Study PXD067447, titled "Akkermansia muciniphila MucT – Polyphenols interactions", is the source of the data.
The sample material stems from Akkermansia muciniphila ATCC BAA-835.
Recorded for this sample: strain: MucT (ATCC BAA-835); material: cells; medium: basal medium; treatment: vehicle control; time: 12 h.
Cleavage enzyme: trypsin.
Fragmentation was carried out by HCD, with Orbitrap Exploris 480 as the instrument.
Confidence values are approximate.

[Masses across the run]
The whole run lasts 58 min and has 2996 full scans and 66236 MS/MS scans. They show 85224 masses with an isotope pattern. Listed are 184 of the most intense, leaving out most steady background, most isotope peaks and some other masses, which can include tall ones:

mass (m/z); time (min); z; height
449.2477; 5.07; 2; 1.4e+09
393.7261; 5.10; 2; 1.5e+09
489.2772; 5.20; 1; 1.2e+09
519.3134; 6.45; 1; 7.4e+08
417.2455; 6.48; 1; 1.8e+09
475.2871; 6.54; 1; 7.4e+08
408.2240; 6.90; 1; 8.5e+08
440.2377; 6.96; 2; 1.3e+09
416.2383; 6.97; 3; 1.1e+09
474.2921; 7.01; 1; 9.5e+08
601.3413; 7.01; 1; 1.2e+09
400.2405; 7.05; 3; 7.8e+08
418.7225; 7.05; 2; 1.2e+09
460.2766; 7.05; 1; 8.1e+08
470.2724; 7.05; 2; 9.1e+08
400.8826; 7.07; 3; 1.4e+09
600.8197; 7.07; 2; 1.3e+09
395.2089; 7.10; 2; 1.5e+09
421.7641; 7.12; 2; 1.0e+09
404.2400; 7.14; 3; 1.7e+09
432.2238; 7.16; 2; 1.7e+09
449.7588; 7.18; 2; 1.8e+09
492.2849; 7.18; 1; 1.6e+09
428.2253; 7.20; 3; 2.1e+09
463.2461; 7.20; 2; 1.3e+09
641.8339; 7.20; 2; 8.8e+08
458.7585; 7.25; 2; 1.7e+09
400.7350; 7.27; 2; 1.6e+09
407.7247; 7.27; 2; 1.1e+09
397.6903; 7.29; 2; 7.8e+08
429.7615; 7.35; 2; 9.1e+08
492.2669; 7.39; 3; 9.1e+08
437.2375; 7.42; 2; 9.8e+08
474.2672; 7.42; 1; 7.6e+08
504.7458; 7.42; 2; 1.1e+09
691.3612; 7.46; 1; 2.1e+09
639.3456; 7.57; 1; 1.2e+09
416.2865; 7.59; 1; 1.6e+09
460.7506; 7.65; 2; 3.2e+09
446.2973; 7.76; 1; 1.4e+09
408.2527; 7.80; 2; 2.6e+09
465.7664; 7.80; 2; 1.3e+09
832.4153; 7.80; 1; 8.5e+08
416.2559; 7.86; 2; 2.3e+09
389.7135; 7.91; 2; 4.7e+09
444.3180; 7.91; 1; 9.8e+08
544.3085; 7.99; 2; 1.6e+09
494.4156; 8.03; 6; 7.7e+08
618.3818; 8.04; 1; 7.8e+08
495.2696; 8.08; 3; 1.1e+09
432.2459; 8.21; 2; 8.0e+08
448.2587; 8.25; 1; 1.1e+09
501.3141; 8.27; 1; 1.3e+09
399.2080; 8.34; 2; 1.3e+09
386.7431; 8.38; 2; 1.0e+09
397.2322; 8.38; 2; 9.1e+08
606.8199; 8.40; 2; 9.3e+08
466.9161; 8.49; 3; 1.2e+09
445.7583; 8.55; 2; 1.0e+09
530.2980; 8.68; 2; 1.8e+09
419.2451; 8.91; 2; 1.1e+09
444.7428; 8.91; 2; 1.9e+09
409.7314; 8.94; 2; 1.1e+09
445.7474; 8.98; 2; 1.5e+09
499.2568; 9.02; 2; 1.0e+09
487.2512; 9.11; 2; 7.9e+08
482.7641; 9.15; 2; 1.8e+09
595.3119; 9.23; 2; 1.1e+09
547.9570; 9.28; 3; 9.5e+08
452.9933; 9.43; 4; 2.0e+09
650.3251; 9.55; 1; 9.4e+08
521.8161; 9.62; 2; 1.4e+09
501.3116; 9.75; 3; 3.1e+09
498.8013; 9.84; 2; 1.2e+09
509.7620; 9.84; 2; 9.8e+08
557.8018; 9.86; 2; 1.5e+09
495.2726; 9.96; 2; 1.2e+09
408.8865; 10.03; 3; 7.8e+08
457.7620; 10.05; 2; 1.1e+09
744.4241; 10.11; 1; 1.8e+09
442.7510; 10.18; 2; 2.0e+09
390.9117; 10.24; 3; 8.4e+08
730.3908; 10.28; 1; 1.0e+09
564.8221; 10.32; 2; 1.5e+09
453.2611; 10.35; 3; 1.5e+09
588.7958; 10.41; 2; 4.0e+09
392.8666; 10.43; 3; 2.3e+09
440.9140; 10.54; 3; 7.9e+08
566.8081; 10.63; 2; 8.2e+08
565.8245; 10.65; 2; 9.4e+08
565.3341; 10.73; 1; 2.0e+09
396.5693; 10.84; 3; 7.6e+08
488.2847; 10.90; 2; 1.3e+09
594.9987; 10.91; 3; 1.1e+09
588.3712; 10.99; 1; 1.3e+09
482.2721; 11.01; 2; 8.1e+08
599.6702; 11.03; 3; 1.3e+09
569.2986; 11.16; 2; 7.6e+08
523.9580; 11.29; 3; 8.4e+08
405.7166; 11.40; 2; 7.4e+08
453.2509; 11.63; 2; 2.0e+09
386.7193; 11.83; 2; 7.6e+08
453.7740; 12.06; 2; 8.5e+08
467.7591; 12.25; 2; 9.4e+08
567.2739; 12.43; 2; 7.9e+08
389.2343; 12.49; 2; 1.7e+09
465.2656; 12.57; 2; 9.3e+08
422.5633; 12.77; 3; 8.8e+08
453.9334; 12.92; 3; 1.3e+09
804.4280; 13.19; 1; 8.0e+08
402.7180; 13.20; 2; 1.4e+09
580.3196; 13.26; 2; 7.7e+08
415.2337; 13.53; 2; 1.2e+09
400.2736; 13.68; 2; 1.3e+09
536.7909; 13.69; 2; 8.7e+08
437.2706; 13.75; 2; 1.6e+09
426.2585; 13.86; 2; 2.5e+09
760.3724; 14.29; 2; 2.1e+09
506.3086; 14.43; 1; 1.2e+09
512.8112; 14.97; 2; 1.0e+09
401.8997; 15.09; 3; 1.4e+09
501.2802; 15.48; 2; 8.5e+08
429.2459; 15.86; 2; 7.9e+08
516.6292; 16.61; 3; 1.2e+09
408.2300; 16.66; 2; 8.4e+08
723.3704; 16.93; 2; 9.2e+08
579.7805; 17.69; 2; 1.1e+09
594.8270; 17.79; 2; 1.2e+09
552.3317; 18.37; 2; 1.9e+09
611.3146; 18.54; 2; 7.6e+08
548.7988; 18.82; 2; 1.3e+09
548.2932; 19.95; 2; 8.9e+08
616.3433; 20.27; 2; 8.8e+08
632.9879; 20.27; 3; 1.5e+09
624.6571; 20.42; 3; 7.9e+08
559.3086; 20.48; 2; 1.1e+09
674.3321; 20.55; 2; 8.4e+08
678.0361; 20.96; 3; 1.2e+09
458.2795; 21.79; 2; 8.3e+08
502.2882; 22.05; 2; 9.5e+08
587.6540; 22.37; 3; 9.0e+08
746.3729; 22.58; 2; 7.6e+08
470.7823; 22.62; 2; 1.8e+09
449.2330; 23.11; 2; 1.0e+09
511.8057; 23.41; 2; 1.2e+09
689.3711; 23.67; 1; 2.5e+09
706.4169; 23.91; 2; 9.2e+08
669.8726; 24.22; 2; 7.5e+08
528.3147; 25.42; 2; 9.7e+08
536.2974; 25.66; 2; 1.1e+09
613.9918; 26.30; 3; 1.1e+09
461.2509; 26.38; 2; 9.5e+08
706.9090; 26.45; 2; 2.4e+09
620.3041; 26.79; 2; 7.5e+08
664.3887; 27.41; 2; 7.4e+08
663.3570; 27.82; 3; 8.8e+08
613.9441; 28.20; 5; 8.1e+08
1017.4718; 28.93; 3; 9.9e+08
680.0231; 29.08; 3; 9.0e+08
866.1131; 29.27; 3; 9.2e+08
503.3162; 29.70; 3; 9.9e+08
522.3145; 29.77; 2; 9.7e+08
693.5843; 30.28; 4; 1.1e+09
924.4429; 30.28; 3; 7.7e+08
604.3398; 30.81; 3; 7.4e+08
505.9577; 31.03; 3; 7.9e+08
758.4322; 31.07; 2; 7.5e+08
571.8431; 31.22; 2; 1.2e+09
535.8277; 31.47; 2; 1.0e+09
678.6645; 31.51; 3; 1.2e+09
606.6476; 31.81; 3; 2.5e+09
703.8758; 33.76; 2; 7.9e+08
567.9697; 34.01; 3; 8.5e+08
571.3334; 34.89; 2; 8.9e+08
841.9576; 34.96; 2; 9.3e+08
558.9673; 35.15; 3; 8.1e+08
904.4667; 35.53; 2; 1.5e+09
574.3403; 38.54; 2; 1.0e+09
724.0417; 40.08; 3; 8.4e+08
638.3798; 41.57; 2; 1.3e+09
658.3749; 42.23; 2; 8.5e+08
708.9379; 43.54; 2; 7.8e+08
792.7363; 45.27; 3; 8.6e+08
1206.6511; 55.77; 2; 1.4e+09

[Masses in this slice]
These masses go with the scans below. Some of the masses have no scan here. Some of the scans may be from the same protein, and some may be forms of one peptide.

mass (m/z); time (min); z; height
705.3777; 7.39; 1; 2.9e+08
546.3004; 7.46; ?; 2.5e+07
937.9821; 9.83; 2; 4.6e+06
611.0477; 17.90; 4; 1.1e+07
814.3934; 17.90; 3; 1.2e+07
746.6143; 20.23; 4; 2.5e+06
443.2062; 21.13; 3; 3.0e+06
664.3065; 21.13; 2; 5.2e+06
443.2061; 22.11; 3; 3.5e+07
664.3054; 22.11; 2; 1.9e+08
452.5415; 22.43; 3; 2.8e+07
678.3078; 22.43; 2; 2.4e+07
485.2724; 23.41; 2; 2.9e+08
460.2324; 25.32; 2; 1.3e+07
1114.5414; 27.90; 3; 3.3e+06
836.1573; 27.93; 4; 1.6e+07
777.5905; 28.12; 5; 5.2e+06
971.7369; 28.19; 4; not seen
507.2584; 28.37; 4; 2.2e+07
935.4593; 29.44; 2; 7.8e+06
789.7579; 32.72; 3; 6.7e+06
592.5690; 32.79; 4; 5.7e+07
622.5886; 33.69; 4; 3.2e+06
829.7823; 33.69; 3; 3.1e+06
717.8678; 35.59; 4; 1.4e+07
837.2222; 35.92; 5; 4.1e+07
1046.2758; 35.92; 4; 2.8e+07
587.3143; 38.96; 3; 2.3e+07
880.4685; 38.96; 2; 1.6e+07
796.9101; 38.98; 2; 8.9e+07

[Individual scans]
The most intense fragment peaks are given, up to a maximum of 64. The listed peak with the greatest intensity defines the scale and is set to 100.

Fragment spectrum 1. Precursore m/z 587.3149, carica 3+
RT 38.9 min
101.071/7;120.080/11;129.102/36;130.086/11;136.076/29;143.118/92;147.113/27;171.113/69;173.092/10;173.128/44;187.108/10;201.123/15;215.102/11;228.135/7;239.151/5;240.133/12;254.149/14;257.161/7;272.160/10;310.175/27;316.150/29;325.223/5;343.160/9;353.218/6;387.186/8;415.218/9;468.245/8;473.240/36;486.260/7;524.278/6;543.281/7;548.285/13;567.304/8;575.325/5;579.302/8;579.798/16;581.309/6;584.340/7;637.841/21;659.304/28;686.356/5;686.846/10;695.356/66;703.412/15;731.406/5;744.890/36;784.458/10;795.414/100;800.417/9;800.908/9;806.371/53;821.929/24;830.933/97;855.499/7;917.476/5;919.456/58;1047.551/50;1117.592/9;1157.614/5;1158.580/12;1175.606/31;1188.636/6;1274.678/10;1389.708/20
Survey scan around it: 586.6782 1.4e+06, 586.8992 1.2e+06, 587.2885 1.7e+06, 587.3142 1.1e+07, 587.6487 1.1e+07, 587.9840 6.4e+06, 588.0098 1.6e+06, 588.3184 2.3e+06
Peak assignments:
ion	m/z
immonium Q	101.071
immonium F	120.080
y1-H2O	129.102
y1-NH3	130.086
immonium Y	136.076
a2	143.118
y1	147.113
b2	171.113
internal AT	173.092
internal TV-CO	173.128
internal VD-CO	187.108
internal TV	201.123
internal VD	215.102
internal VQ	228.135
b3-H2O	254.149
internal QK	257.161
b3	272.160
y2	310.175
internal TVD	316.150
internal DVQ	343.160
b4-H2O	353.218
internal ATVD	387.186
internal TVDV	415.218
b5-H2O	468.245
y3	473.240
b5	486.260
y8^2	524.278
y9-H2O^2	579.302
y9-NH3^2	579.798
precursor-H2O^3	581.309
y10^2	637.841
y5	659.304
y11-H2O^2	686.356
y11-NH3^2	686.846
y11^2	695.356
y12^2	744.890
y13^2	795.414
y6	806.371
y14-H2O^2	821.929
y14^2	830.933
y7	919.456
y8	1047.551
y9-NH3	1158.580
y9	1175.606
y10	1274.678
y11	1389.708
Peptide candidates:
  VATVDVQKLFADYYK | near certain, 99%
Protein: Outer membrane chaperone Skp (OmpH) (Amuc_0405, B2UND1)

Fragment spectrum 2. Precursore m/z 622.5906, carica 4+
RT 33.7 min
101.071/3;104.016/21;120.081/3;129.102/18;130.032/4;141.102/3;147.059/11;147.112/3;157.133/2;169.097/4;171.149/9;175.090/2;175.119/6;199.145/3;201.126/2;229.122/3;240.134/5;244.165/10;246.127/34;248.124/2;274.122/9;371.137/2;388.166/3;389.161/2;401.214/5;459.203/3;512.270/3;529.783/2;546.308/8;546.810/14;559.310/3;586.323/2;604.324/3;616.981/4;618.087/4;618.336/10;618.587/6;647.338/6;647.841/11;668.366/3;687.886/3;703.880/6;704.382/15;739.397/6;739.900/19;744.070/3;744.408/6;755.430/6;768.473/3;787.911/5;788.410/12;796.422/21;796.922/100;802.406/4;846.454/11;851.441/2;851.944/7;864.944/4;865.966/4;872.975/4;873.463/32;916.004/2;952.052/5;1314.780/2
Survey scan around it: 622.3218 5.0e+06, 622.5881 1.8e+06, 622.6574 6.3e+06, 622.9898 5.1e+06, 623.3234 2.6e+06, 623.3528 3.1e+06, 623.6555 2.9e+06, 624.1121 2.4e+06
Peak assignments:
ion	m/z
y1-H2O	129.102
y1	147.112
b2-H2O	240.134
y10^2	559.310
precursor-H2O^4	618.087
precursor-NH3^4	618.336
precursor-NH3^4+i	618.587
y12^2	687.886
b7-H2O	739.397
y20^3	744.070
y20^3+i	744.408
y15^2	865.966
Peptide candidates:
  EKIDATVNELKEERDAVSSLLK | toss-up, 60%
  anything else | toss-up, 40%
Protein: Malate dehydrogenase (mdh, B2UKY5), if the peptide is right

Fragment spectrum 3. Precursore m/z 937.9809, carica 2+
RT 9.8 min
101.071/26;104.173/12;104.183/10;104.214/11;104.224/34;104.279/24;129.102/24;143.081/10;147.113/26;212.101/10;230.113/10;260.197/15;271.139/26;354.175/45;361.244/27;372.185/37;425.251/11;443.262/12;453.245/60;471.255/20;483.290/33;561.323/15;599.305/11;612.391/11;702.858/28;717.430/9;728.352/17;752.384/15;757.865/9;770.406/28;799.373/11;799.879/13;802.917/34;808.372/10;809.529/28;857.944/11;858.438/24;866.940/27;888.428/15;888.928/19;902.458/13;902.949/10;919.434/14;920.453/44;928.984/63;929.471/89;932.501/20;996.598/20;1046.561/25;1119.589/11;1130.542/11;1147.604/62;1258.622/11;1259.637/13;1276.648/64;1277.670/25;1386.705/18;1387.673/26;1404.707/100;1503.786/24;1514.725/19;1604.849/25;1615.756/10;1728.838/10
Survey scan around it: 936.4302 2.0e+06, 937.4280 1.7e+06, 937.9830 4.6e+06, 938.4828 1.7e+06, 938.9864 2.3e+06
Peak assignments:
ion	m/z
immonium Q	101.071
y1-H2O	129.102
b2	143.081
y1	147.113
internal QT-H2O	212.101
internal QT	230.113
y2	260.197
b3	271.139
b4-H2O	354.175
y3	361.244
b4	372.185
a5	443.262
b5-H2O	453.245
b5	471.255
y5	561.323
b6	599.305
y12^2	702.858
y6	717.430
b7	728.352
y13^2	752.384
b14^2	757.865
b15-H2O^2	799.373
b15-NH3^2	799.879
y14^2	802.917
b15^2	808.372
y15-H2O^2	857.944
y15-NH3^2	858.438
y15^2	866.940
y16^2	902.458
precursor-H2O^2	928.984
precursor-NH3^2	929.471
y8	932.501
y9	1046.561
y10	1147.604
y11-H2O	1258.622
y11-NH3	1259.637
y11	1276.648
y12-H2O	1386.705
y12-NH3	1387.673
y12	1404.707
y13	1503.786
b14	1514.725
y14	1604.849
b15	1615.756
b16	1728.838
Peptide candidates:
  AAQTVQETNNTRAETIK | near certain, 99%
Protein: Outer membrane chaperone Skp (OmpH) (Amuc_0405, B2UND1)

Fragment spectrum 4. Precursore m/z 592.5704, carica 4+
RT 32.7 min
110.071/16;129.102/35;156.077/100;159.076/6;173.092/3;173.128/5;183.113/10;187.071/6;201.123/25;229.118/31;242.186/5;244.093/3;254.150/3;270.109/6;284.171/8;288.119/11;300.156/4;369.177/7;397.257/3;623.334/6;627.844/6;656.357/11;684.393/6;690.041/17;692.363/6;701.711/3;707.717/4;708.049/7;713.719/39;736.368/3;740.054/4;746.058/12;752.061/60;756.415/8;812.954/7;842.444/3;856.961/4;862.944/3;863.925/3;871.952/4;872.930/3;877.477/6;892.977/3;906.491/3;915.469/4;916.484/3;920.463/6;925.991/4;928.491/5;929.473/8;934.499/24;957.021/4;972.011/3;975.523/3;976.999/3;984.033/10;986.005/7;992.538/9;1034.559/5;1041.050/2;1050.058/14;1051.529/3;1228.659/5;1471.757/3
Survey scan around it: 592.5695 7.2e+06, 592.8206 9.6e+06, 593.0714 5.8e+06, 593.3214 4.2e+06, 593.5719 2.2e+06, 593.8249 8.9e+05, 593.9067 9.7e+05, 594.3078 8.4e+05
Peak assignments:
ion	m/z
immonium H	110.071
y1	156.077
internal DA-CO	159.076
internal AT	173.092
internal DA	187.071
a2	201.123
b2	229.118
internal LK	242.186
internal NE	244.093
internal DAT-H2O	270.109
y2	284.171
internal DAT	288.119
b3	300.156
y3	397.257
y16^3	623.334
y11^2	627.844
y17^3	656.357
y18^3	690.041
y12^2	692.363
y19^3	713.719
y20^3	752.061
y13^2	756.415
y14^2	812.954
y15^2	877.477
b17-H2O^2	920.463
y16-NH3^2	925.991
y16^2	934.499
y17-NH3^2	975.523
b18-H2O^2	976.999
y17^2	984.033
b18^2	986.005
y18^2	1034.559
Peptide candidates:
  IDATVNELKEERDAVSSLLKH | near certain, 99%
Protein: Malate dehydrogenase (mdh, B2UKY5)

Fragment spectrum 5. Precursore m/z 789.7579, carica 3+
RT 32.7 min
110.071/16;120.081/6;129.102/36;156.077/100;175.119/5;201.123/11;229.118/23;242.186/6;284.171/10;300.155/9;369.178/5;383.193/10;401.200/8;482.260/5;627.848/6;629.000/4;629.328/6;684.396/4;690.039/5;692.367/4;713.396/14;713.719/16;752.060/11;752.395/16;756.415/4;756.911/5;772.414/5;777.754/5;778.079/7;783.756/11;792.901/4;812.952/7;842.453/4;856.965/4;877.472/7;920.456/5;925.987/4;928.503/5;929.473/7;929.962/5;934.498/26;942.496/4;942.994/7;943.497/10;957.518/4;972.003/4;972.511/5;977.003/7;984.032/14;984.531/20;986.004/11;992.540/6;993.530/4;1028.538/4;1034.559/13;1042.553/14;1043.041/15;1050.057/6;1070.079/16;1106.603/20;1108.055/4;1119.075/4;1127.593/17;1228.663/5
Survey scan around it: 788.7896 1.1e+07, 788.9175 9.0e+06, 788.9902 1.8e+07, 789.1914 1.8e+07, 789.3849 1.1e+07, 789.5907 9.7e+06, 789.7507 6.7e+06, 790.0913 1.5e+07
Same neutral mass as scan 4, in a different charge state and at about the same time. The peaks in common include that scan's y14^2, y15^2, y16^2, y17^2, y18^2, y18^3, y19^3 and y20^3.
Peak assignments:
ion	m/z
immonium H	110.071
y1	156.077
a2	201.123
b2	229.118
internal LK	242.186
y2	284.171
b3	300.155
b4-H2O	383.193
b4	401.200
b5-H2O	482.260
y11^2	627.848
y6	684.396
y18^3	690.039
y12^2	692.367
y19^3	713.719
y20^3	752.060
y20^3+i	752.395
y13^2	756.415
y13^2+i	756.911
precursor-H2O^3	783.756
b14^2	792.901
y14^2	812.952
y15^2	877.472
b17-H2O^2	920.456
y16-NH3^2	925.987
b17^2	929.473
y16^2	934.498
b18-H2O^2	977.003
y17^2	984.032
b9	984.531
b18^2	986.004
y18^2	1034.559
b19^2	1042.553
y19^2	1070.079
b20^2	1106.603
y20-NH3^2	1119.075
y20^2	1127.593
Peptide candidates:
  IDATVNELKEERDAVSSLLKH | near certain, 99%
Protein: Malate dehydrogenase (mdh, B2UKY5)

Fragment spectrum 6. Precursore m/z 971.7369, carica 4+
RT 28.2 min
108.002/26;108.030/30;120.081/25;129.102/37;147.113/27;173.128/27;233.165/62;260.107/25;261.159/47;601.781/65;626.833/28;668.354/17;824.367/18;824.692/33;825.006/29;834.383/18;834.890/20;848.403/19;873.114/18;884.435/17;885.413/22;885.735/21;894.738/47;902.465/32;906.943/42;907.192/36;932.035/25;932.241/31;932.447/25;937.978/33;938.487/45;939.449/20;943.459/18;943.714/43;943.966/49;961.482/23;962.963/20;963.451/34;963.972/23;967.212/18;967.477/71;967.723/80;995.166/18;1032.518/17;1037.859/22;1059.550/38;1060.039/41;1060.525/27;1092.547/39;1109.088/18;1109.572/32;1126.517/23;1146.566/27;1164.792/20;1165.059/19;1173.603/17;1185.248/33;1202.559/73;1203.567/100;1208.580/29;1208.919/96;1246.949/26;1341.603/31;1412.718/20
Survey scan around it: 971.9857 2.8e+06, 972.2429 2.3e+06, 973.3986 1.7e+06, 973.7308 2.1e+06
Peak assignments:
ion	m/z
immonium F	120.081
y1-H2O	129.102
y1	147.113
a2	233.165
b2	261.159
y18^3	668.354
b14^2	834.383
b14^2+i	834.890
b7-NH3	884.435
y16^2	902.465
b16-H2O^2	932.447
y17^2	937.978
y17^2+i	938.487
y33^4	943.459
y33^4+i	943.714
y33^4+2i	943.966
y26^3	961.482
precursor-H2O^4	967.212
precursor-NH3^4	967.477
precursor-NH3^4+i	967.723
y27^3	995.166
y28^3	1037.859
y19^2	1059.550
y20^2	1109.088
y30^3	1146.566
y21^2	1173.603
y32^3	1208.580
b32^3	1208.919
Peptide candidates:
  LFADYYKTHEAQAEVDKAAQTVQETNNTRAETIK | very likely, 90%
Protein: Outer membrane chaperone Skp (OmpH) (Amuc_0405, B2UND1)

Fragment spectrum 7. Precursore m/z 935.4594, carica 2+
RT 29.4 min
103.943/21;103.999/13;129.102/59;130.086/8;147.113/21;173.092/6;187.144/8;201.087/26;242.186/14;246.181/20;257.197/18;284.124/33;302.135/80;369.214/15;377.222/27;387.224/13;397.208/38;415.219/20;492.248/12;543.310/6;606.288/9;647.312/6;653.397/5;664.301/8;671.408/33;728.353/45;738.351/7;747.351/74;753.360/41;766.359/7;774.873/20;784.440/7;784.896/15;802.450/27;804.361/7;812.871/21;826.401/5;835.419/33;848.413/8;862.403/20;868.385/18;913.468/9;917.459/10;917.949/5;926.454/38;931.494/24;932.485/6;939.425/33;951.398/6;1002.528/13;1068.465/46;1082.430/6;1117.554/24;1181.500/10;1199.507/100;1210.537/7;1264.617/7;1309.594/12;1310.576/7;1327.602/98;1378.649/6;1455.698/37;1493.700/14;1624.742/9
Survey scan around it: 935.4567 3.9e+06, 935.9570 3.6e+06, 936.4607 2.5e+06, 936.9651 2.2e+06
Peak assignments:
ion	m/z
y1-H2O	129.102
y1-NH3	130.086
y1	147.113
a2	173.092
b2	201.087
internal IK	242.186
y2	246.181
internal KK	257.197
b3-H2O	284.124
b3	302.135
y3	377.222
a4	387.224
b4-H2O	397.208
b4	415.219
y4	492.248
b5	543.310
y5	606.288
b6-H2O	653.397
y11^2	664.301
b6	671.408
y12^2	728.353
b13-H2O^2	738.351
b13^2	747.351
y6	753.360
b7-H2O	784.440
y13^2	784.896
b7	802.450
b14-NH3^2	804.361
b14^2	812.871
y14^2	835.419
b15^2	862.403
y7	868.385
precursor-H2O^2	926.454
b8	931.494
y8	939.425
b9	1002.528
y9	1068.465
b10	1117.554
y10-H2O	1181.500
y10	1199.507
b11	1264.617
y11-H2O	1309.594
y11-NH3	1310.576
y11	1327.602
y12	1455.698
b13	1493.700
b14	1624.742
Peptide candidates:
  AETIKKMEADFNDMVK | near certain, 99%
Protein: Outer membrane chaperone Skp (OmpH) (Amuc_0405, B2UND1)

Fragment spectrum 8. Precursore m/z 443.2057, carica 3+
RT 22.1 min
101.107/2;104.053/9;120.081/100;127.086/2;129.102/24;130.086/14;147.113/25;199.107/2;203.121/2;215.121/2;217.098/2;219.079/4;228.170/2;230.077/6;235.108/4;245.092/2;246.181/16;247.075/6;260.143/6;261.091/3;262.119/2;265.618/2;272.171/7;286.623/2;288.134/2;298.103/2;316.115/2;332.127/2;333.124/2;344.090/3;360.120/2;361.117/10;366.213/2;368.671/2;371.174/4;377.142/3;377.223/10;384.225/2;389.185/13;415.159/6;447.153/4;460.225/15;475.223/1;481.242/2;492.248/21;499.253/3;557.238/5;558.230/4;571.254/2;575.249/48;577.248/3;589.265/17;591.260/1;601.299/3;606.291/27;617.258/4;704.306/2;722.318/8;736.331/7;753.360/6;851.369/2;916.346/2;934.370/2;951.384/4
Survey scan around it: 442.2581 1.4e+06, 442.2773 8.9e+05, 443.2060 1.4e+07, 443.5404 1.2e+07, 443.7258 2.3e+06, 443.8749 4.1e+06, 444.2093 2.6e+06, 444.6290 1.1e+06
Relative to scan 7, this peptide measures about 542.31 Da lighter. The peaks in common include that scan's y1, y2, y3, y4, y5 and y6. Shifted by that mass: that scan's b7 to 260.143 (b2 here), b8 to 389.185 (b3 here), b9 to 460.225 (b4 here), b10 to 575.249 (b5 here), b11 to 722.318 (b6 here).
Peak assignments:
ion	m/z
a1	101.107
immonium M	104.053
immonium F	120.081
y1-H2O	129.102
y1-NH3	130.086
y1	147.113
internal DM-CO	219.079
y2-H2O	228.170
internal ND	230.077
y2	246.181
internal DM	247.075
b2	260.143
internal ME	261.091
internal FN	262.119
internal EAD-H2O	298.103
internal EAD	316.115
internal MEA	332.127
internal NDM	361.117
y6-NH3^2	368.671
b3-H2O	371.174
internal DFN	377.142
y3	377.223
b3	389.185
internal MEAD	447.153
b4	460.225
y4-NH3	475.223
y4	492.248
b5-H2O	557.238
b5	575.249
y5-NH3	589.265
y5	606.291
b6-H2O	704.306
b6	722.318
y6-NH3	736.331
y6	753.360
b8	951.384
Peptide candidates:
  KMEADFNDMVK | near certain, 99%
Protein: Outer membrane chaperone Skp (OmpH) (Amuc_0405, B2UND1)

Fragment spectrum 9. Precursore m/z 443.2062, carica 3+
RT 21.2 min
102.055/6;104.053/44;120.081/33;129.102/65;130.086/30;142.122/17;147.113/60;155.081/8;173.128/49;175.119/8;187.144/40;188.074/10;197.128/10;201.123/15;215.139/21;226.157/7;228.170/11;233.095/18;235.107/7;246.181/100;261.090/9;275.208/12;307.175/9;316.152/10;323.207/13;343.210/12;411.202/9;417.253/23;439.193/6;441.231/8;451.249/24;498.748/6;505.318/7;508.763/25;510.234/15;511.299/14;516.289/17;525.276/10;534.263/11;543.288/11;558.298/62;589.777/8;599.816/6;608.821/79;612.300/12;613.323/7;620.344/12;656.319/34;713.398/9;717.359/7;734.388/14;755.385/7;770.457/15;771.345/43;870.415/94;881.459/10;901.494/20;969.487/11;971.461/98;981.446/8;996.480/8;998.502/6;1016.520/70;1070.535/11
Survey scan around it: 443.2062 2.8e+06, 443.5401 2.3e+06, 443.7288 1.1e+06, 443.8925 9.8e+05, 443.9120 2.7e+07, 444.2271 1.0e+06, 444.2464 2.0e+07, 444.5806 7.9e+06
Peak assignments:
ion	m/z
immonium E	102.055
immonium M	104.053
immonium F	120.081
y1-H2O	129.102
y1-NH3	130.086
y1	147.113
a2	233.095
b2	261.090
y2	275.208
y7^2	441.231
y8^2	498.748
y4	505.318
y9^2	534.263
y10-H2O^2	589.777
y5	620.344
y6-NH3	717.359
y6	734.388
y7	881.459
y8	996.480
Peptide candidates:
  MEADFNDMVKK | near certain, 99%
Protein: a variant or close relative of Outer membrane chaperone Skp (OmpH) (Amuc_0405, B2UND1)

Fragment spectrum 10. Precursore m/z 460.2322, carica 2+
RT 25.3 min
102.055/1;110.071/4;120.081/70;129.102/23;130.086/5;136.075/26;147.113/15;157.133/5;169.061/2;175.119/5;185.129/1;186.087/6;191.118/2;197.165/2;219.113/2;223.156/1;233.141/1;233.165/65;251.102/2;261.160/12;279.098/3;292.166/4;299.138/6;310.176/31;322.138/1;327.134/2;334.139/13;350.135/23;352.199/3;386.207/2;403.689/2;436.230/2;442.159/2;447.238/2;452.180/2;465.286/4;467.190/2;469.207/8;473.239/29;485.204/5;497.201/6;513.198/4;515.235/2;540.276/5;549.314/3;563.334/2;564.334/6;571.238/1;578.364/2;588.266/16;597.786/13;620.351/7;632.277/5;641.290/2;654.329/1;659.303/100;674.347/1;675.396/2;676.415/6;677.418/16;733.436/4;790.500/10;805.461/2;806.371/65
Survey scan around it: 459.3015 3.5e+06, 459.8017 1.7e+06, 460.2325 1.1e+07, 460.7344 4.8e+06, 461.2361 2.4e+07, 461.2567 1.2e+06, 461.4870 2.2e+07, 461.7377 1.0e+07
Relative to scan 1, this peptide measures about 840.47 Da lighter. Shared peaks include scan 1's y1, y2, y3, y5 and y6.
Peak assignments:
ion	m/z
immonium F	120.081
y1-H2O	129.102
y1-NH3	130.086
immonium Y	136.075
y1	147.113
internal FA-CO	191.118
internal FA	219.113
a2	233.165
internal DY-CO	251.102
b2	261.160
internal DY	279.098
y2-H2O	292.166
internal YY-CO	299.138
y2	310.176
internal YY	327.134
internal FAD	334.139
internal ADY	350.135
y6^2	403.689
internal DYY	442.159
y3	473.239
internal FADY	497.201
internal ADYY	513.198
y4-NH3	571.238
y4	588.266
y5-H2O	641.290
y5	659.303
y6	806.371
Peptide candidates:
  LFADYYK | near certain, 99%
Protein: Outer membrane chaperone Skp (OmpH) (Amuc_0405, B2UND1)
Likely also present: GQIAIFNR (2+, m/z 459.76): y1 175.119, b2 186.087, y3 436.230, y4 549.314, y5 620.351, y6 733.436

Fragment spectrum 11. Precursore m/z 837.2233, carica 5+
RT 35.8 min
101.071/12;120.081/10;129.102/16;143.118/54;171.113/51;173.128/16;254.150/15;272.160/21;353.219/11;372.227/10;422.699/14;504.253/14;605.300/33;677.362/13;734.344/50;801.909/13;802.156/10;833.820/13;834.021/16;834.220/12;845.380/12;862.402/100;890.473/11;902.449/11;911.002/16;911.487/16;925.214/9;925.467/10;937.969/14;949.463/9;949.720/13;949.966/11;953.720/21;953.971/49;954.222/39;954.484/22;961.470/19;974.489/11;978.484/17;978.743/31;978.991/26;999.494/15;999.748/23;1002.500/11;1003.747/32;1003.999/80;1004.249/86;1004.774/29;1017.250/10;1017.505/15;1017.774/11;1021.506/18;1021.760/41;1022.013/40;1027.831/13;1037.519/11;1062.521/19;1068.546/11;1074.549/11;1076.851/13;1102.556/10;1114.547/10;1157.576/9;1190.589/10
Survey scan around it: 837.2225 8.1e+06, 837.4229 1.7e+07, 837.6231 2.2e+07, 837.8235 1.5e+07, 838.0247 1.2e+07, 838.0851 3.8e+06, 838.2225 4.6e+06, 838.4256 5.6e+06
Peak assignments:
ion	m/z
immonium Q	101.071
immonium F	120.081
a2	143.118
b2	171.113
b3-H2O	254.150
b3	272.160
b4-H2O	353.219
y7-H2O^2	422.699
y4	504.253
y5	605.300
y6	734.344
precursor-NH3^5	833.820
precursor-NH3^5+i	834.021
precursor-NH3^5+2i	834.220
y7-NH3	845.380
y7	862.402
y16^2	902.449
y17^2	937.969
y8	961.470
b26^3	974.489
y27^3	1027.831
y19^2	1037.519
y9	1062.521
b29^3	1074.549
y28^3	1076.851
y29^3	1114.547
y10	1190.589
Peptide candidates:
  VATVDVQKLFADYYKTHEAQAEVDKAAQTVQETNNTR | very likely, 90%
Protein: Outer membrane chaperone Skp (OmpH) (Amuc_0405, B2UND1)

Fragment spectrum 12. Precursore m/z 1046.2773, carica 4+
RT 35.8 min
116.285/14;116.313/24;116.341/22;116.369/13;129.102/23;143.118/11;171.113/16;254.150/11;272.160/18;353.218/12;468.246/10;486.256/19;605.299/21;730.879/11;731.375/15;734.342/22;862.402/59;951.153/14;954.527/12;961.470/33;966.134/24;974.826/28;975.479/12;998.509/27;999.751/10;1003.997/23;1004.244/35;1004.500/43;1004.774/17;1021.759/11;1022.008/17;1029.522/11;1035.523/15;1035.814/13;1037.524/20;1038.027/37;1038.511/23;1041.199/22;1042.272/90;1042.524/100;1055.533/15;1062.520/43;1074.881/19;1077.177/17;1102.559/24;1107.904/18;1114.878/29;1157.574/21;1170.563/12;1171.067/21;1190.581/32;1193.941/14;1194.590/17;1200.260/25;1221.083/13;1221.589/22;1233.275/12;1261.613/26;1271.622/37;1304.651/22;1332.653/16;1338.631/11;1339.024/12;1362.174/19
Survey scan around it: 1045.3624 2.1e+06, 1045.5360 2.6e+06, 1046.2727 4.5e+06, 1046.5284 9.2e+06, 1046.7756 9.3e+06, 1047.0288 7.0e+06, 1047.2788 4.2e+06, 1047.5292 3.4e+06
Same neutral mass as scan 11, in a different charge state and at about the same time. Shared peaks include scan 11's b3, y5, y6, y7, y8, y9, y10 and y19^2.
Peak assignments:
ion	m/z
a2	143.118
b2	171.113
b3-H2O	254.150
b3	272.160
b4-H2O	353.218
b5-H2O	468.246
b5	486.256
y5	605.299
y13^2	730.879
y13^2+i	731.375
y6	734.342
y7	862.402
y8	961.470
y19^2	1037.524
y19^2+i	1038.027
y9	1062.520
y21^2	1170.563
y21^2+i	1171.067
y10	1190.581
y22^2	1221.083
y22^2+i	1221.589
y11	1261.613
y12	1332.653
Peptide candidates:
  VATVDVQKLFADYYKTHEAQAEVDKAAQTVQETNNTR | very likely, 90%
Protein: Outer membrane chaperone Skp (OmpH) (Amuc_0405, B2UND1)

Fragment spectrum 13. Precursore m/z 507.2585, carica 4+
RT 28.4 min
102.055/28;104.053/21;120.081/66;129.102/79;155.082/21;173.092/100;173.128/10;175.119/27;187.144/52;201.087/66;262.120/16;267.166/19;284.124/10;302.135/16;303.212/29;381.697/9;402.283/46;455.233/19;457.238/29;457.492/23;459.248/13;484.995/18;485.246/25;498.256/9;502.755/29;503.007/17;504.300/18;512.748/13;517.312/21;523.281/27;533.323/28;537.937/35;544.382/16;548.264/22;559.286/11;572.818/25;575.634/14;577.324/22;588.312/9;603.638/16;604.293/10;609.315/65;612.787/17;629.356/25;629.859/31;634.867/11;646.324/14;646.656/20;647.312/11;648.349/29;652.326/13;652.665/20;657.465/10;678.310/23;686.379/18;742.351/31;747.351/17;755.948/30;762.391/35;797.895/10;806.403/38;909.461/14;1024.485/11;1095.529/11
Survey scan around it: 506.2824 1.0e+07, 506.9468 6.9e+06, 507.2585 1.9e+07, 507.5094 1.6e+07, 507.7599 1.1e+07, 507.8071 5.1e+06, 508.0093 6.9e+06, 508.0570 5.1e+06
Relative to scan 7, this peptide measures about 156.10 Da heavier. Shared peaks include scan 7's b2, b3 and b13^2. Shifted by that mass: that scan's y1 to 303.212 (y2 here), y2 to 402.283 (y3 here), y3 to 533.323 (y4 here), y4 to 648.349 (y5 here), y5 to 762.391 (y6 here).
Peak assignments:
ion	m/z
immonium E	102.055
immonium M	104.053
immonium F	120.081
a2	173.092
y1	175.119
b2	201.087
internal FN	262.120
y4^2	267.166
b3-H2O	284.124
b3	302.135
y2	303.212
y6^2	381.697
y3	402.283
y7^2	455.233
b8-H2O^2	457.238
precursor-H2O^4	502.755
precursor-NH3^4	503.007
y8^2	512.748
y4	533.323
y13^3	537.937
y9^2	548.264
b10^2	559.286
y14^3	575.634
y15^3	609.315
y10^2	612.787
y5	648.349
y16^3	652.326
y16^3+i	652.665
y11^2	678.310
y12^2	742.351
b13^2	747.351
y6	762.391
y13-NH3^2	797.895
y13^2	806.403
y7	909.461
y8	1024.485
y9	1095.529
Peptide candidates:
  AETIKKMEADFNDMVKR | near certain, 99%
Protein: Outer membrane chaperone Skp (OmpH) (Amuc_0405, B2UND1)

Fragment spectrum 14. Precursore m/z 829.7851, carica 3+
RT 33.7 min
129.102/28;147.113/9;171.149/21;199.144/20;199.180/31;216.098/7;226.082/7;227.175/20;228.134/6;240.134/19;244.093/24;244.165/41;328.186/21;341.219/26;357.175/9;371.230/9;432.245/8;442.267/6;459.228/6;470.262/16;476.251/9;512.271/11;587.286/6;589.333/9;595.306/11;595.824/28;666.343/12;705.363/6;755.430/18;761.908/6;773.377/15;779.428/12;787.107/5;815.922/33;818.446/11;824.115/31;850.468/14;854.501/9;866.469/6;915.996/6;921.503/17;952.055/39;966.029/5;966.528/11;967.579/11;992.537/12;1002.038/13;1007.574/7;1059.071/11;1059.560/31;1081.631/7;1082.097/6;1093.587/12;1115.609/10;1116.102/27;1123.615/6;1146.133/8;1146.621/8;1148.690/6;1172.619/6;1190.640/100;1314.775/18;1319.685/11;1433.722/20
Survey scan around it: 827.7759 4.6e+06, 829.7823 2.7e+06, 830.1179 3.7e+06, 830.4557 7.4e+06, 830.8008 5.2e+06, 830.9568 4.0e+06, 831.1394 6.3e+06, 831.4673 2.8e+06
Peak assignments:
ion	m/z
y1-H2O	129.102
y1	147.113
b2-H2O	240.134
b3	371.230
precursor-NH3^3	824.115
y17^2	966.029
y17^2+i	966.528
y18-H2O^2	992.537
y19^2	1059.071
y20^2	1115.609
Peptide candidates:
  EKIDATVNELKEERDAVSSLLK | toss-up, 60%
  anything else | toss-up, 40%
Protein: Malate dehydrogenase (mdh, B2UKY5), if the peptide is right

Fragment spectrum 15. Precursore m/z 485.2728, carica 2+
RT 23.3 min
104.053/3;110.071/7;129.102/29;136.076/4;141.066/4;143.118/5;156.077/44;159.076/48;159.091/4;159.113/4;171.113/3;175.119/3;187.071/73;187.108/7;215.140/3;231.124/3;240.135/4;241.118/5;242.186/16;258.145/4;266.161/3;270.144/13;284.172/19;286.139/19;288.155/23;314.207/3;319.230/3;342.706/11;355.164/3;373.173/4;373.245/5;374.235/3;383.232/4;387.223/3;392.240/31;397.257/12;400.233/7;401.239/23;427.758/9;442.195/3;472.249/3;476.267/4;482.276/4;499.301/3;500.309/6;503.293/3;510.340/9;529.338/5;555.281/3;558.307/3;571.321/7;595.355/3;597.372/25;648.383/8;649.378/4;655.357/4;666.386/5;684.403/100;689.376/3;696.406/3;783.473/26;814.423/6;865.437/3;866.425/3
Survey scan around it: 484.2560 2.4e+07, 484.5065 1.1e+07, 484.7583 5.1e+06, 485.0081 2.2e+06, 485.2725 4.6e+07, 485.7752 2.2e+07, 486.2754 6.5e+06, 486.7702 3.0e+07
Against scan 5, this peptide measures about 1397.72 Da lighter. The peaks in common include that scan's y1, y2 and y6.
Peak assignments:
ion	m/z
immonium H	110.071
internal AV-CO	143.118
y1	156.077
a2	159.076
internal VS-CO	159.113
internal AV	171.113
b2	187.071
internal VS	187.108
internal LK	242.186
a3	258.145
y2-H2O	266.161
internal SSL-H2O	270.144
y2	284.172
b3	286.139
internal SSL	288.155
internal SLL	314.207
y6^2	342.706
b4-H2O	355.164
b4	373.173
y7-H2O^2	383.232
internal VSSL	387.223
y7^2	392.240
y3	397.257
internal SSLL	401.239
y8^2	427.758
b5-H2O	442.195
precursor-H2O^2	476.267
y4	510.340
b6-H2O	555.281
y5	597.372
y6	684.403
y7	783.473
Peptide candidates:
  DAVSSLLKH | near certain, 99%
Protein: Malate dehydrogenase (mdh, B2UKY5)

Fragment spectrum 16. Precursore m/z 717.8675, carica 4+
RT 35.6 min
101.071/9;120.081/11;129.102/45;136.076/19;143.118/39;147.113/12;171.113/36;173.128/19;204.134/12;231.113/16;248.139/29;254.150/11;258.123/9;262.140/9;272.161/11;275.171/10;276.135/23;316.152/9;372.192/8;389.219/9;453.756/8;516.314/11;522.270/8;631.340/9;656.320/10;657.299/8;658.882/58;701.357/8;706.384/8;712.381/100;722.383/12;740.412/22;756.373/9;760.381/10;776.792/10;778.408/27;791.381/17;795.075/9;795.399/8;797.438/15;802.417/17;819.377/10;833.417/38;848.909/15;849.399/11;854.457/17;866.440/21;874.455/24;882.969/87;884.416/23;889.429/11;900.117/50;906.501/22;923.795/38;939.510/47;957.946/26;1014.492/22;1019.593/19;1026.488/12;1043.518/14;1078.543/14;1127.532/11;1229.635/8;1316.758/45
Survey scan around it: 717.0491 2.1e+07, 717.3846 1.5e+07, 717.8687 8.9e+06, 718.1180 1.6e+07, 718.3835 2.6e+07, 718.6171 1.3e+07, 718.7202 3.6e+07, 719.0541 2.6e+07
Against scan 1, this peptide measures about 1108.52 Da heavier. Recurring here: that scan's b2, b3 and y1. Shifted by that mass, divided by the ion's charge: that scan's y8^2 to 1078.543 (y18^2 here).
Peak assignments:
ion	m/z
immonium Q	101.071
immonium F	120.081
y1-H2O	129.102
immonium Y	136.076
a2	143.118
y1	147.113
b2	171.113
b3-H2O	254.150
y2	262.140
b3	272.161
internal TVD	316.152
y7	760.381
y13^2	791.381
y20^3	795.075
y21^3	833.417
y22^3	866.440
y15^2	884.416
y8	889.429
y23^3	900.117
y24^3	923.795
y16^2	957.946
y17^2	1014.492
y9	1026.488
y18^2	1078.543
y10	1127.532
Peptide candidates:
  VATVDVQKLFADYYKTHEAQAEVDK | near certain, 99%
Protein: Outer membrane chaperone Skp (OmpH) (Amuc_0405, B2UND1)
Likely also present: QFIGNNYPTVLKFDGLAAGK (3+, m/z 718.39): y2 204.134, y3 275.171, b2 276.135, b3 389.219, y6 516.314, y7 631.340, y8 778.408, y9 906.501, y10 1019.593, y13 1316.758

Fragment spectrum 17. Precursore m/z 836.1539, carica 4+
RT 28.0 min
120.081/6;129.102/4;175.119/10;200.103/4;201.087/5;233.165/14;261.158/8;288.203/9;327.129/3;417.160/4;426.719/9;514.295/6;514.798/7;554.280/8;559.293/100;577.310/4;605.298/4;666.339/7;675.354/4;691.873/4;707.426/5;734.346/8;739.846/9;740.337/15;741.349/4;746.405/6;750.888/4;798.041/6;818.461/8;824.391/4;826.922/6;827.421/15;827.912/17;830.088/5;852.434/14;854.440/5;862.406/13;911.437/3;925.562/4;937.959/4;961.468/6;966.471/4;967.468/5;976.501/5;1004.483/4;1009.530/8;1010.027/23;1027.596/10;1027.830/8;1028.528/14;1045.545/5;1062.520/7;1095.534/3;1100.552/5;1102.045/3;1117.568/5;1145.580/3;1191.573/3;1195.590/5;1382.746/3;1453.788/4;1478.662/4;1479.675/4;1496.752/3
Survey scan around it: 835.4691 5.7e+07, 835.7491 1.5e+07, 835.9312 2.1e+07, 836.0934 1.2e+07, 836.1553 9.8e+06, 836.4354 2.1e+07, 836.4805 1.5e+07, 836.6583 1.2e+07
Compared with scan 12, this peptide measures about 840.49 Da lighter. Shared peaks include scan 12's y5, y6, y7, y8 and y9.
Peak assignments:
ion	m/z
immonium F	120.081
y1	175.119
a2	233.165
b2	261.158
y5	605.298
y6	734.346
b22^3	827.421
y7	862.406
y24^3	911.437
y17^2	937.959
y8	961.468
y27^3	1027.830
y9	1062.520
y20^2	1102.045
Peptide candidates:
  LFADYYKTHEAQAEVDKAAQTVQETNNTR | very likely, 90%
Protein: Outer membrane chaperone Skp (OmpH) (Amuc_0405, B2UND1)

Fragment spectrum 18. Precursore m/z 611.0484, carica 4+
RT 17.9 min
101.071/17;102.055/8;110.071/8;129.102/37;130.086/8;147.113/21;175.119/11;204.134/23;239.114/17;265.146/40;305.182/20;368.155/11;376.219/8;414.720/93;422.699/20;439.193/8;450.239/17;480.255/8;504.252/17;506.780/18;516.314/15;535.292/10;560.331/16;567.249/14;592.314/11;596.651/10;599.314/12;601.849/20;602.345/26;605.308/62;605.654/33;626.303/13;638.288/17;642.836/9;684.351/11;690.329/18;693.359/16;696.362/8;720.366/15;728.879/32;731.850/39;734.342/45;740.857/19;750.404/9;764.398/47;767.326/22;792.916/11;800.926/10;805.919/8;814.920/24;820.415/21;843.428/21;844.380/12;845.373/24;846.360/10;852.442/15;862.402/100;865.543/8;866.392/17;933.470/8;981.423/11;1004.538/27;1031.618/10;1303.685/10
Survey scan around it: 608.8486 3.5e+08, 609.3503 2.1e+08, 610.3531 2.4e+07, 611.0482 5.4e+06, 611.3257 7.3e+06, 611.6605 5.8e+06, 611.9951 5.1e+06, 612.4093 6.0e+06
Compared with scan 17, the neutral mass is about 900.42 Da lighter. Recurring here: that scan's y1, y6 and y7.
Peak assignments:
ion	m/z
immonium Q	101.071
immonium E	102.055
immonium H	110.071
y1	175.119
b2	239.114
b3	368.155
y7-H2O^2	422.699
b4	439.193
y4	504.252
b5	567.249
b12^2	626.303
b6	638.288
b13^2	690.329
b14-H2O^2	731.850
y6	734.342
b14^2	740.857
b7	767.326
y7-H2O	844.380
y7-NH3	845.373
y7	862.402
b8	866.392
b9	981.423
Peptide candidates:
  THEAQAEVDKAAQTVQETNNTR | near certain, 99%
Protein: Outer membrane chaperone Skp (OmpH) (Amuc_0405, B2UND1)
Likely also present: RRTDALDALGNTTAATGK (3+, m/z 611.33): y1 147.113, y2 204.134, y3 305.182, y4 376.219, y9 820.415, y11 1004.538, y14 1303.685

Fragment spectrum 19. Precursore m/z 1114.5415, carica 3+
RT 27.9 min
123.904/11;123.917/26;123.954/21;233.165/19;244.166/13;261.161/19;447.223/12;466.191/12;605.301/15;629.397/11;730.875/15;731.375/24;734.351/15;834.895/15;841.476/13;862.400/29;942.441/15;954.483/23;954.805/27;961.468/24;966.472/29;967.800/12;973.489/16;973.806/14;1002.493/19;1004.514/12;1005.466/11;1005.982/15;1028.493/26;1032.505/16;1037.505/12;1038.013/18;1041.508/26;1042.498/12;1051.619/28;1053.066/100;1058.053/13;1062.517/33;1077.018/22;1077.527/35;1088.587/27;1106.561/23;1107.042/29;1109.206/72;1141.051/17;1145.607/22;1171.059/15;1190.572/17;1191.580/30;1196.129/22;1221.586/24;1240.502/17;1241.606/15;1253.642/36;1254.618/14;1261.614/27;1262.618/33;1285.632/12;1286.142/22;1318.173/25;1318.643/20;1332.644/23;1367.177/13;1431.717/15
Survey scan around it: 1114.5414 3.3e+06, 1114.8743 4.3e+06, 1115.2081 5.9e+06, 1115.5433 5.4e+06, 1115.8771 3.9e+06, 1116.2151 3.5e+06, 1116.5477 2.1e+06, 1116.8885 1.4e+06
Same neutral mass as scan 17, in a different charge state and at about the same time. Shared peaks include scan 17's b2, y5, y6, y7, y8 and y9.
Peak assignments:
ion	m/z
a2	233.165
b2	261.161
b4	447.223
y5	605.301
y13^2	730.875
y13^2+i	731.375
y6	734.351
y7	862.400
y8	961.468
b8	1002.493
y19-H2O^2	1028.493
y19^2	1037.505
y19^2+i	1038.013
y9	1062.517
y10	1190.572
y11	1261.614
y11+i	1262.618
y12	1332.644
Peptide candidates:
  LFADYYKTHEAQAEVDKAAQTVQETNNTR | very likely, 90%
Protein: Outer membrane chaperone Skp (OmpH) (Amuc_0405, B2UND1)

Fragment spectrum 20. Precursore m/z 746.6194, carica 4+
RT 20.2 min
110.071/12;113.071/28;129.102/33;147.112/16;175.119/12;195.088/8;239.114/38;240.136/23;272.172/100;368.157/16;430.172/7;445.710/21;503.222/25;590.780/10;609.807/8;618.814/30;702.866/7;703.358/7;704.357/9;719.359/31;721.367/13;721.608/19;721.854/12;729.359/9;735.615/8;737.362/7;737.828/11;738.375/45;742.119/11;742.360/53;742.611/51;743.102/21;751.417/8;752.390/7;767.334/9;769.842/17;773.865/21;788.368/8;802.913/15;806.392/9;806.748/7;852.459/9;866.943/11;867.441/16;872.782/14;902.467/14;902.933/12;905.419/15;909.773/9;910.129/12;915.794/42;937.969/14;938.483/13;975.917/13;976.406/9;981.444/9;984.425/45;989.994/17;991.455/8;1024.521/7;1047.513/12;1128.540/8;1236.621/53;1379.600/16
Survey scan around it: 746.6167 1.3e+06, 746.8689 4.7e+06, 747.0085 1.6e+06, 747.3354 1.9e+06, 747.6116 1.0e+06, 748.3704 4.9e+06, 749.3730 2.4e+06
Against scan 18, the neutral mass is about 542.28 Da heavier. Recurring here: scan 18's b2, b3, b7 and b9.
Peak assignments:
ion	m/z
immonium H	110.071
y1-H2O	129.102
y1	147.112
b2	239.114
b3	368.157
b11^2	590.780
y12^2	702.866
precursor-H2O^4	742.119
precursor-NH3^4	742.360
precursor-NH3^4+i	742.611
y13^2	752.390
b7	767.334
y14^2	802.913
y15^2	866.943
y15^2+i	867.441
y24^3	872.782
y16^2	902.467
y25^3	915.794
y17^2	937.969
b9	981.444
Peptide candidates:
  THEAQAEVDKAAQTVQETNNTRAETIK | very likely, 90%
Protein: Outer membrane chaperone Skp (OmpH) (Amuc_0405, B2UND1)

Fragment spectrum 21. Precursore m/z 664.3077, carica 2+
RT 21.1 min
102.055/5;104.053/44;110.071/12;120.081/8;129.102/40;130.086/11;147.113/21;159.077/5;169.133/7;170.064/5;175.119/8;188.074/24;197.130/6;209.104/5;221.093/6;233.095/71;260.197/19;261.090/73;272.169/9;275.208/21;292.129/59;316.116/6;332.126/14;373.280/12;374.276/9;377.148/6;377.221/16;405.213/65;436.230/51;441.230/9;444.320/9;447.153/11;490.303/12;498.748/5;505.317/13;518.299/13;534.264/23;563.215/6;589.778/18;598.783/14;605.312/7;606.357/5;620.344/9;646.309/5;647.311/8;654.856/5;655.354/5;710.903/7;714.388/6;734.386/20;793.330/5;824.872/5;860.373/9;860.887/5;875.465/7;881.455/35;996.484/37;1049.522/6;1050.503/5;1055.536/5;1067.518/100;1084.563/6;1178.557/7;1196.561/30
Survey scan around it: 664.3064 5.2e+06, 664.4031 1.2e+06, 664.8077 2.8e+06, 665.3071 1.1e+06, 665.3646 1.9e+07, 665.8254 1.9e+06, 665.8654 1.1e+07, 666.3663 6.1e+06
The same neutral mass as scan 9, at another charge and at about the same time. The peaks in common include scan 9's y4, y5, y6, y7, y7^2, y8, y8^2 and y9^2.
Peak assignments:
ion	m/z
immonium E	102.055
immonium M	104.053
immonium F	120.081
y1-H2O	129.102
y1-NH3	130.086
y1	147.113
a2	233.095
b2	261.090
y2	275.208
internal EAD	316.116
b3	332.126
y3	374.276
internal DFN	377.148
y7^2	441.230
b4	447.153
y8^2	498.748
y4	505.317
y9^2	534.264
y10-H2O^2	589.778
y10^2	598.783
y5	620.344
y6	734.386
y7	881.455
y8	996.484
y9	1067.518
y10-H2O	1178.557
y10	1196.561
Peptide candidates:
  MEADFNDMVKK | near certain, 99%
Protein: a variant or close relative of Outer membrane chaperone Skp (OmpH) (Amuc_0405, B2UND1)

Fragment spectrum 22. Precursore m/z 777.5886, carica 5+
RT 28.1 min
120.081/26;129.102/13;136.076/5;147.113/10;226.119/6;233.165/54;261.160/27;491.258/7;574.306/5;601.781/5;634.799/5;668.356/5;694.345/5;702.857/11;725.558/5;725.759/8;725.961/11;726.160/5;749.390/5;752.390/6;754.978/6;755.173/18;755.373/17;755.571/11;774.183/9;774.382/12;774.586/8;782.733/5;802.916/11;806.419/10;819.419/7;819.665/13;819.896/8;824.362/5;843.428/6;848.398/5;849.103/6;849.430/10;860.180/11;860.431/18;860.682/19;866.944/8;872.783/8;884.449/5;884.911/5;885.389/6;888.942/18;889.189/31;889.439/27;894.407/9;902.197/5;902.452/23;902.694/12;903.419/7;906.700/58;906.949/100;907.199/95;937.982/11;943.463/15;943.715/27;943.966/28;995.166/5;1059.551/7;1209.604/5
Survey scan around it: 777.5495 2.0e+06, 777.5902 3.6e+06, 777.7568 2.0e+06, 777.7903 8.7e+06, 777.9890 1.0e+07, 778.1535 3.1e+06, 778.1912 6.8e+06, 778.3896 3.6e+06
Same neutral mass as scan 6, in a different charge state and at about the same time. Shared peaks include that scan's b2, y1, y16^2, y17^2, y18^3, y19^2 and y27^3.
Peak assignments:
ion	m/z
immonium F	120.081
y1-H2O	129.102
immonium Y	136.076
y1	147.113
a2	233.165
b2	261.160
y10^2	574.306
b10^2	634.799
y18^3	668.356
b18^3	694.345
y12^2	702.857
y32^5	725.558
y32^5+i	725.759
y32^5+2i	725.961
y32^5+3i	726.160
y13^2	752.390
precursor-NH3^5	774.183
precursor-NH3^5+i	774.382
precursor-NH3^5+2i	774.586
y21^3	782.733
y14^2	802.916
y22^3	806.419
y23^3	849.103
y23^3+i	849.430
y15^2	866.944
y24^3	872.783
y16^2	902.452
y17^2	937.982
y27^3	995.166
y19^2	1059.551
Peptide candidates:
  LFADYYKTHEAQAEVDKAAQTVQETNNTRAETIK | very likely, 90%
Protein: Outer membrane chaperone Skp (OmpH) (Amuc_0405, B2UND1)

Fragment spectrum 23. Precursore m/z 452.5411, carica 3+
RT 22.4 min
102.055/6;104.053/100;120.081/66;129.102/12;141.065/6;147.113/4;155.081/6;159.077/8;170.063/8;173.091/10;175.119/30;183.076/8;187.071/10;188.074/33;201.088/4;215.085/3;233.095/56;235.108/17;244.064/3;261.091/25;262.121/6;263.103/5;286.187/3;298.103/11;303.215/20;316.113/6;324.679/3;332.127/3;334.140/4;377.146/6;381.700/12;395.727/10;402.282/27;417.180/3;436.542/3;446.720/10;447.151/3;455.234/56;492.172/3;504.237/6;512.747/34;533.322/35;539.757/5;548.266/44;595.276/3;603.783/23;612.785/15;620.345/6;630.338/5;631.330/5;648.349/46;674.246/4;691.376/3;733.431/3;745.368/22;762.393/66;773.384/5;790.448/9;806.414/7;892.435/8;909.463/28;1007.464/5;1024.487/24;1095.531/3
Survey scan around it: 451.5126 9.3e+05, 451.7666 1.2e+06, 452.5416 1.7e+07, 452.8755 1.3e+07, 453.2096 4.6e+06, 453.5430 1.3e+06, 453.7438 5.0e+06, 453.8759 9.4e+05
Compared with scan 13, the neutral mass is about 670.40 Da lighter. The peaks in common include that scan's y6^2, y7, y7^2, y8, y8^2, y9, y9^2 and y10^2.
Peak assignments:
ion	m/z
immonium E	102.055
immonium M	104.053
immonium F	120.081
internal AD-CO	159.077
internal EA-CO	173.091
y1	175.119
internal EA-H2O	183.076
internal AD	187.071
internal EA	201.088
a2	233.095
internal DF-CO	235.108
b2	261.091
internal FN	262.121
internal DF	263.103
y2-NH3	286.187
internal EAD-H2O	298.103
y2	303.215
internal EAD	316.113
y5^2	324.679
b3	332.127
internal ADF	334.140
internal DFN	377.146
y6^2	381.700
y3	402.282
y7-NH3^2	446.720
b4	447.151
y7^2	455.234
internal DFND	492.172
y8-NH3^2	504.237
y8^2	512.747
y4	533.322
y9-NH3^2	539.757
y9^2	548.266
y10-H2O^2	603.783
y10^2	612.785
y5-H2O	630.338
y5	648.349
y6-NH3	745.368
y6	762.393
y7-NH3	892.435
y7	909.463
y8-NH3	1007.464
y8	1024.487
y9	1095.531
Peptide candidates:
  MEADFNDMVKR | near certain, 99%
Protein: Outer membrane chaperone Skp (OmpH) (Amuc_0405, B2UND1)

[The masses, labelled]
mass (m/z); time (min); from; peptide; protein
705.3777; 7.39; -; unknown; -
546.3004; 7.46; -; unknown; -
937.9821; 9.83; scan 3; AAQTVQETNNTRAETIK; Outer membrane chaperone Skp (OmpH) (B2UND1)
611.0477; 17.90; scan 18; THEAQAEVDKAAQTVQETNNTR; Outer membrane chaperone Skp (OmpH) (B2UND1)
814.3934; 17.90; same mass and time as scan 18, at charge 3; THEAQAEVDKAAQTVQETNNTR; Outer membrane chaperone Skp (OmpH) (B2UND1)
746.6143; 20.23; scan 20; THEAQAEVDKAAQTVQETNNTRAETIK; Outer membrane chaperone Skp (OmpH) (B2UND1)
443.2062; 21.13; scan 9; MEADFNDMVKK; a variant or close relative of Outer membrane chaperone Skp (OmpH) (B2UND1)
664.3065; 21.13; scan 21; MEADFNDMVKK; a variant or close relative of Outer membrane chaperone Skp (OmpH) (B2UND1)
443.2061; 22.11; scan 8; KMEADFNDMVK; Outer membrane chaperone Skp (OmpH) (B2UND1)
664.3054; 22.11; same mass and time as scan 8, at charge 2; KMEADFNDMVK; Outer membrane chaperone Skp (OmpH) (B2UND1)
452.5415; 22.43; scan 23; MEADFNDMVKR; Outer membrane chaperone Skp (OmpH) (B2UND1)
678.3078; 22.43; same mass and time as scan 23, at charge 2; MEADFNDMVKR; Outer membrane chaperone Skp (OmpH) (B2UND1)
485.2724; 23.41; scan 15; DAVSSLLKH; mdh
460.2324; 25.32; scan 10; LFADYYK; Outer membrane chaperone Skp (OmpH) (B2UND1)
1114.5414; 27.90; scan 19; LFADYYKTHEAQAEVDKAAQTVQETNNTR; Outer membrane chaperone Skp (OmpH) (B2UND1)
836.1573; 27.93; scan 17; LFADYYKTHEAQAEVDKAAQTVQETNNTR; Outer membrane chaperone Skp (OmpH) (B2UND1)
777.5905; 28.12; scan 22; LFADYYKTHEAQAEVDKAAQTVQETNNTRAETIK; Outer membrane chaperone Skp (OmpH) (B2UND1)
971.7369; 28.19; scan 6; LFADYYKTHEAQAEVDKAAQTVQETNNTRAETIK; Outer membrane chaperone Skp (OmpH) (B2UND1)
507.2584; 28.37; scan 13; AETIKKMEADFNDMVKR; Outer membrane chaperone Skp (OmpH) (B2UND1)
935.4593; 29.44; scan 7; AETIKKMEADFNDMVK; Outer membrane chaperone Skp (OmpH) (B2UND1)
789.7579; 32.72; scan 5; IDATVNELKEERDAVSSLLKH; mdh
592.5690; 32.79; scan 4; IDATVNELKEERDAVSSLLKH; mdh
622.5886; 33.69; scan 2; EKIDATVNELKEERDAVSSLLK (uncertain); mdh, if the peptide is right
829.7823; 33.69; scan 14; EKIDATVNELKEERDAVSSLLK (uncertain); mdh, if the peptide is right
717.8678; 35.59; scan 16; VATVDVQKLFADYYKTHEAQAEVDK; Outer membrane chaperone Skp (OmpH) (B2UND1)
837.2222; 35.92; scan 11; VATVDVQKLFADYYKTHEAQAEVDKAAQTVQETNNTR; Outer membrane chaperone Skp (OmpH) (B2UND1)
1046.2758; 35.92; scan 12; VATVDVQKLFADYYKTHEAQAEVDKAAQTVQETNNTR; Outer membrane chaperone Skp (OmpH) (B2UND1)
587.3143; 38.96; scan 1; VATVDVQKLFADYYK; Outer membrane chaperone Skp (OmpH) (B2UND1)
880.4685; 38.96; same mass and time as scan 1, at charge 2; VATVDVQKLFADYYK; Outer membrane chaperone Skp (OmpH) (B2UND1)
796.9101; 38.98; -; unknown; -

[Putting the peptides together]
- Scans 1, 3, 6, 7, 8, 9, 10, 11, 12, 13, 16, 17, 18, 19, 20, 21, 22 and 23: 14 peptides of Outer membrane chaperone Skp (OmpH) (Amuc_0405, B2UND1) or of its close relatives.
- Scans 4, 5 and 15: 2 peptides of Malate dehydrogenase (mdh, B2UKY5). These scans cover residues 309-329 of its 329 residues. Scans 2 and 14 may belong here too.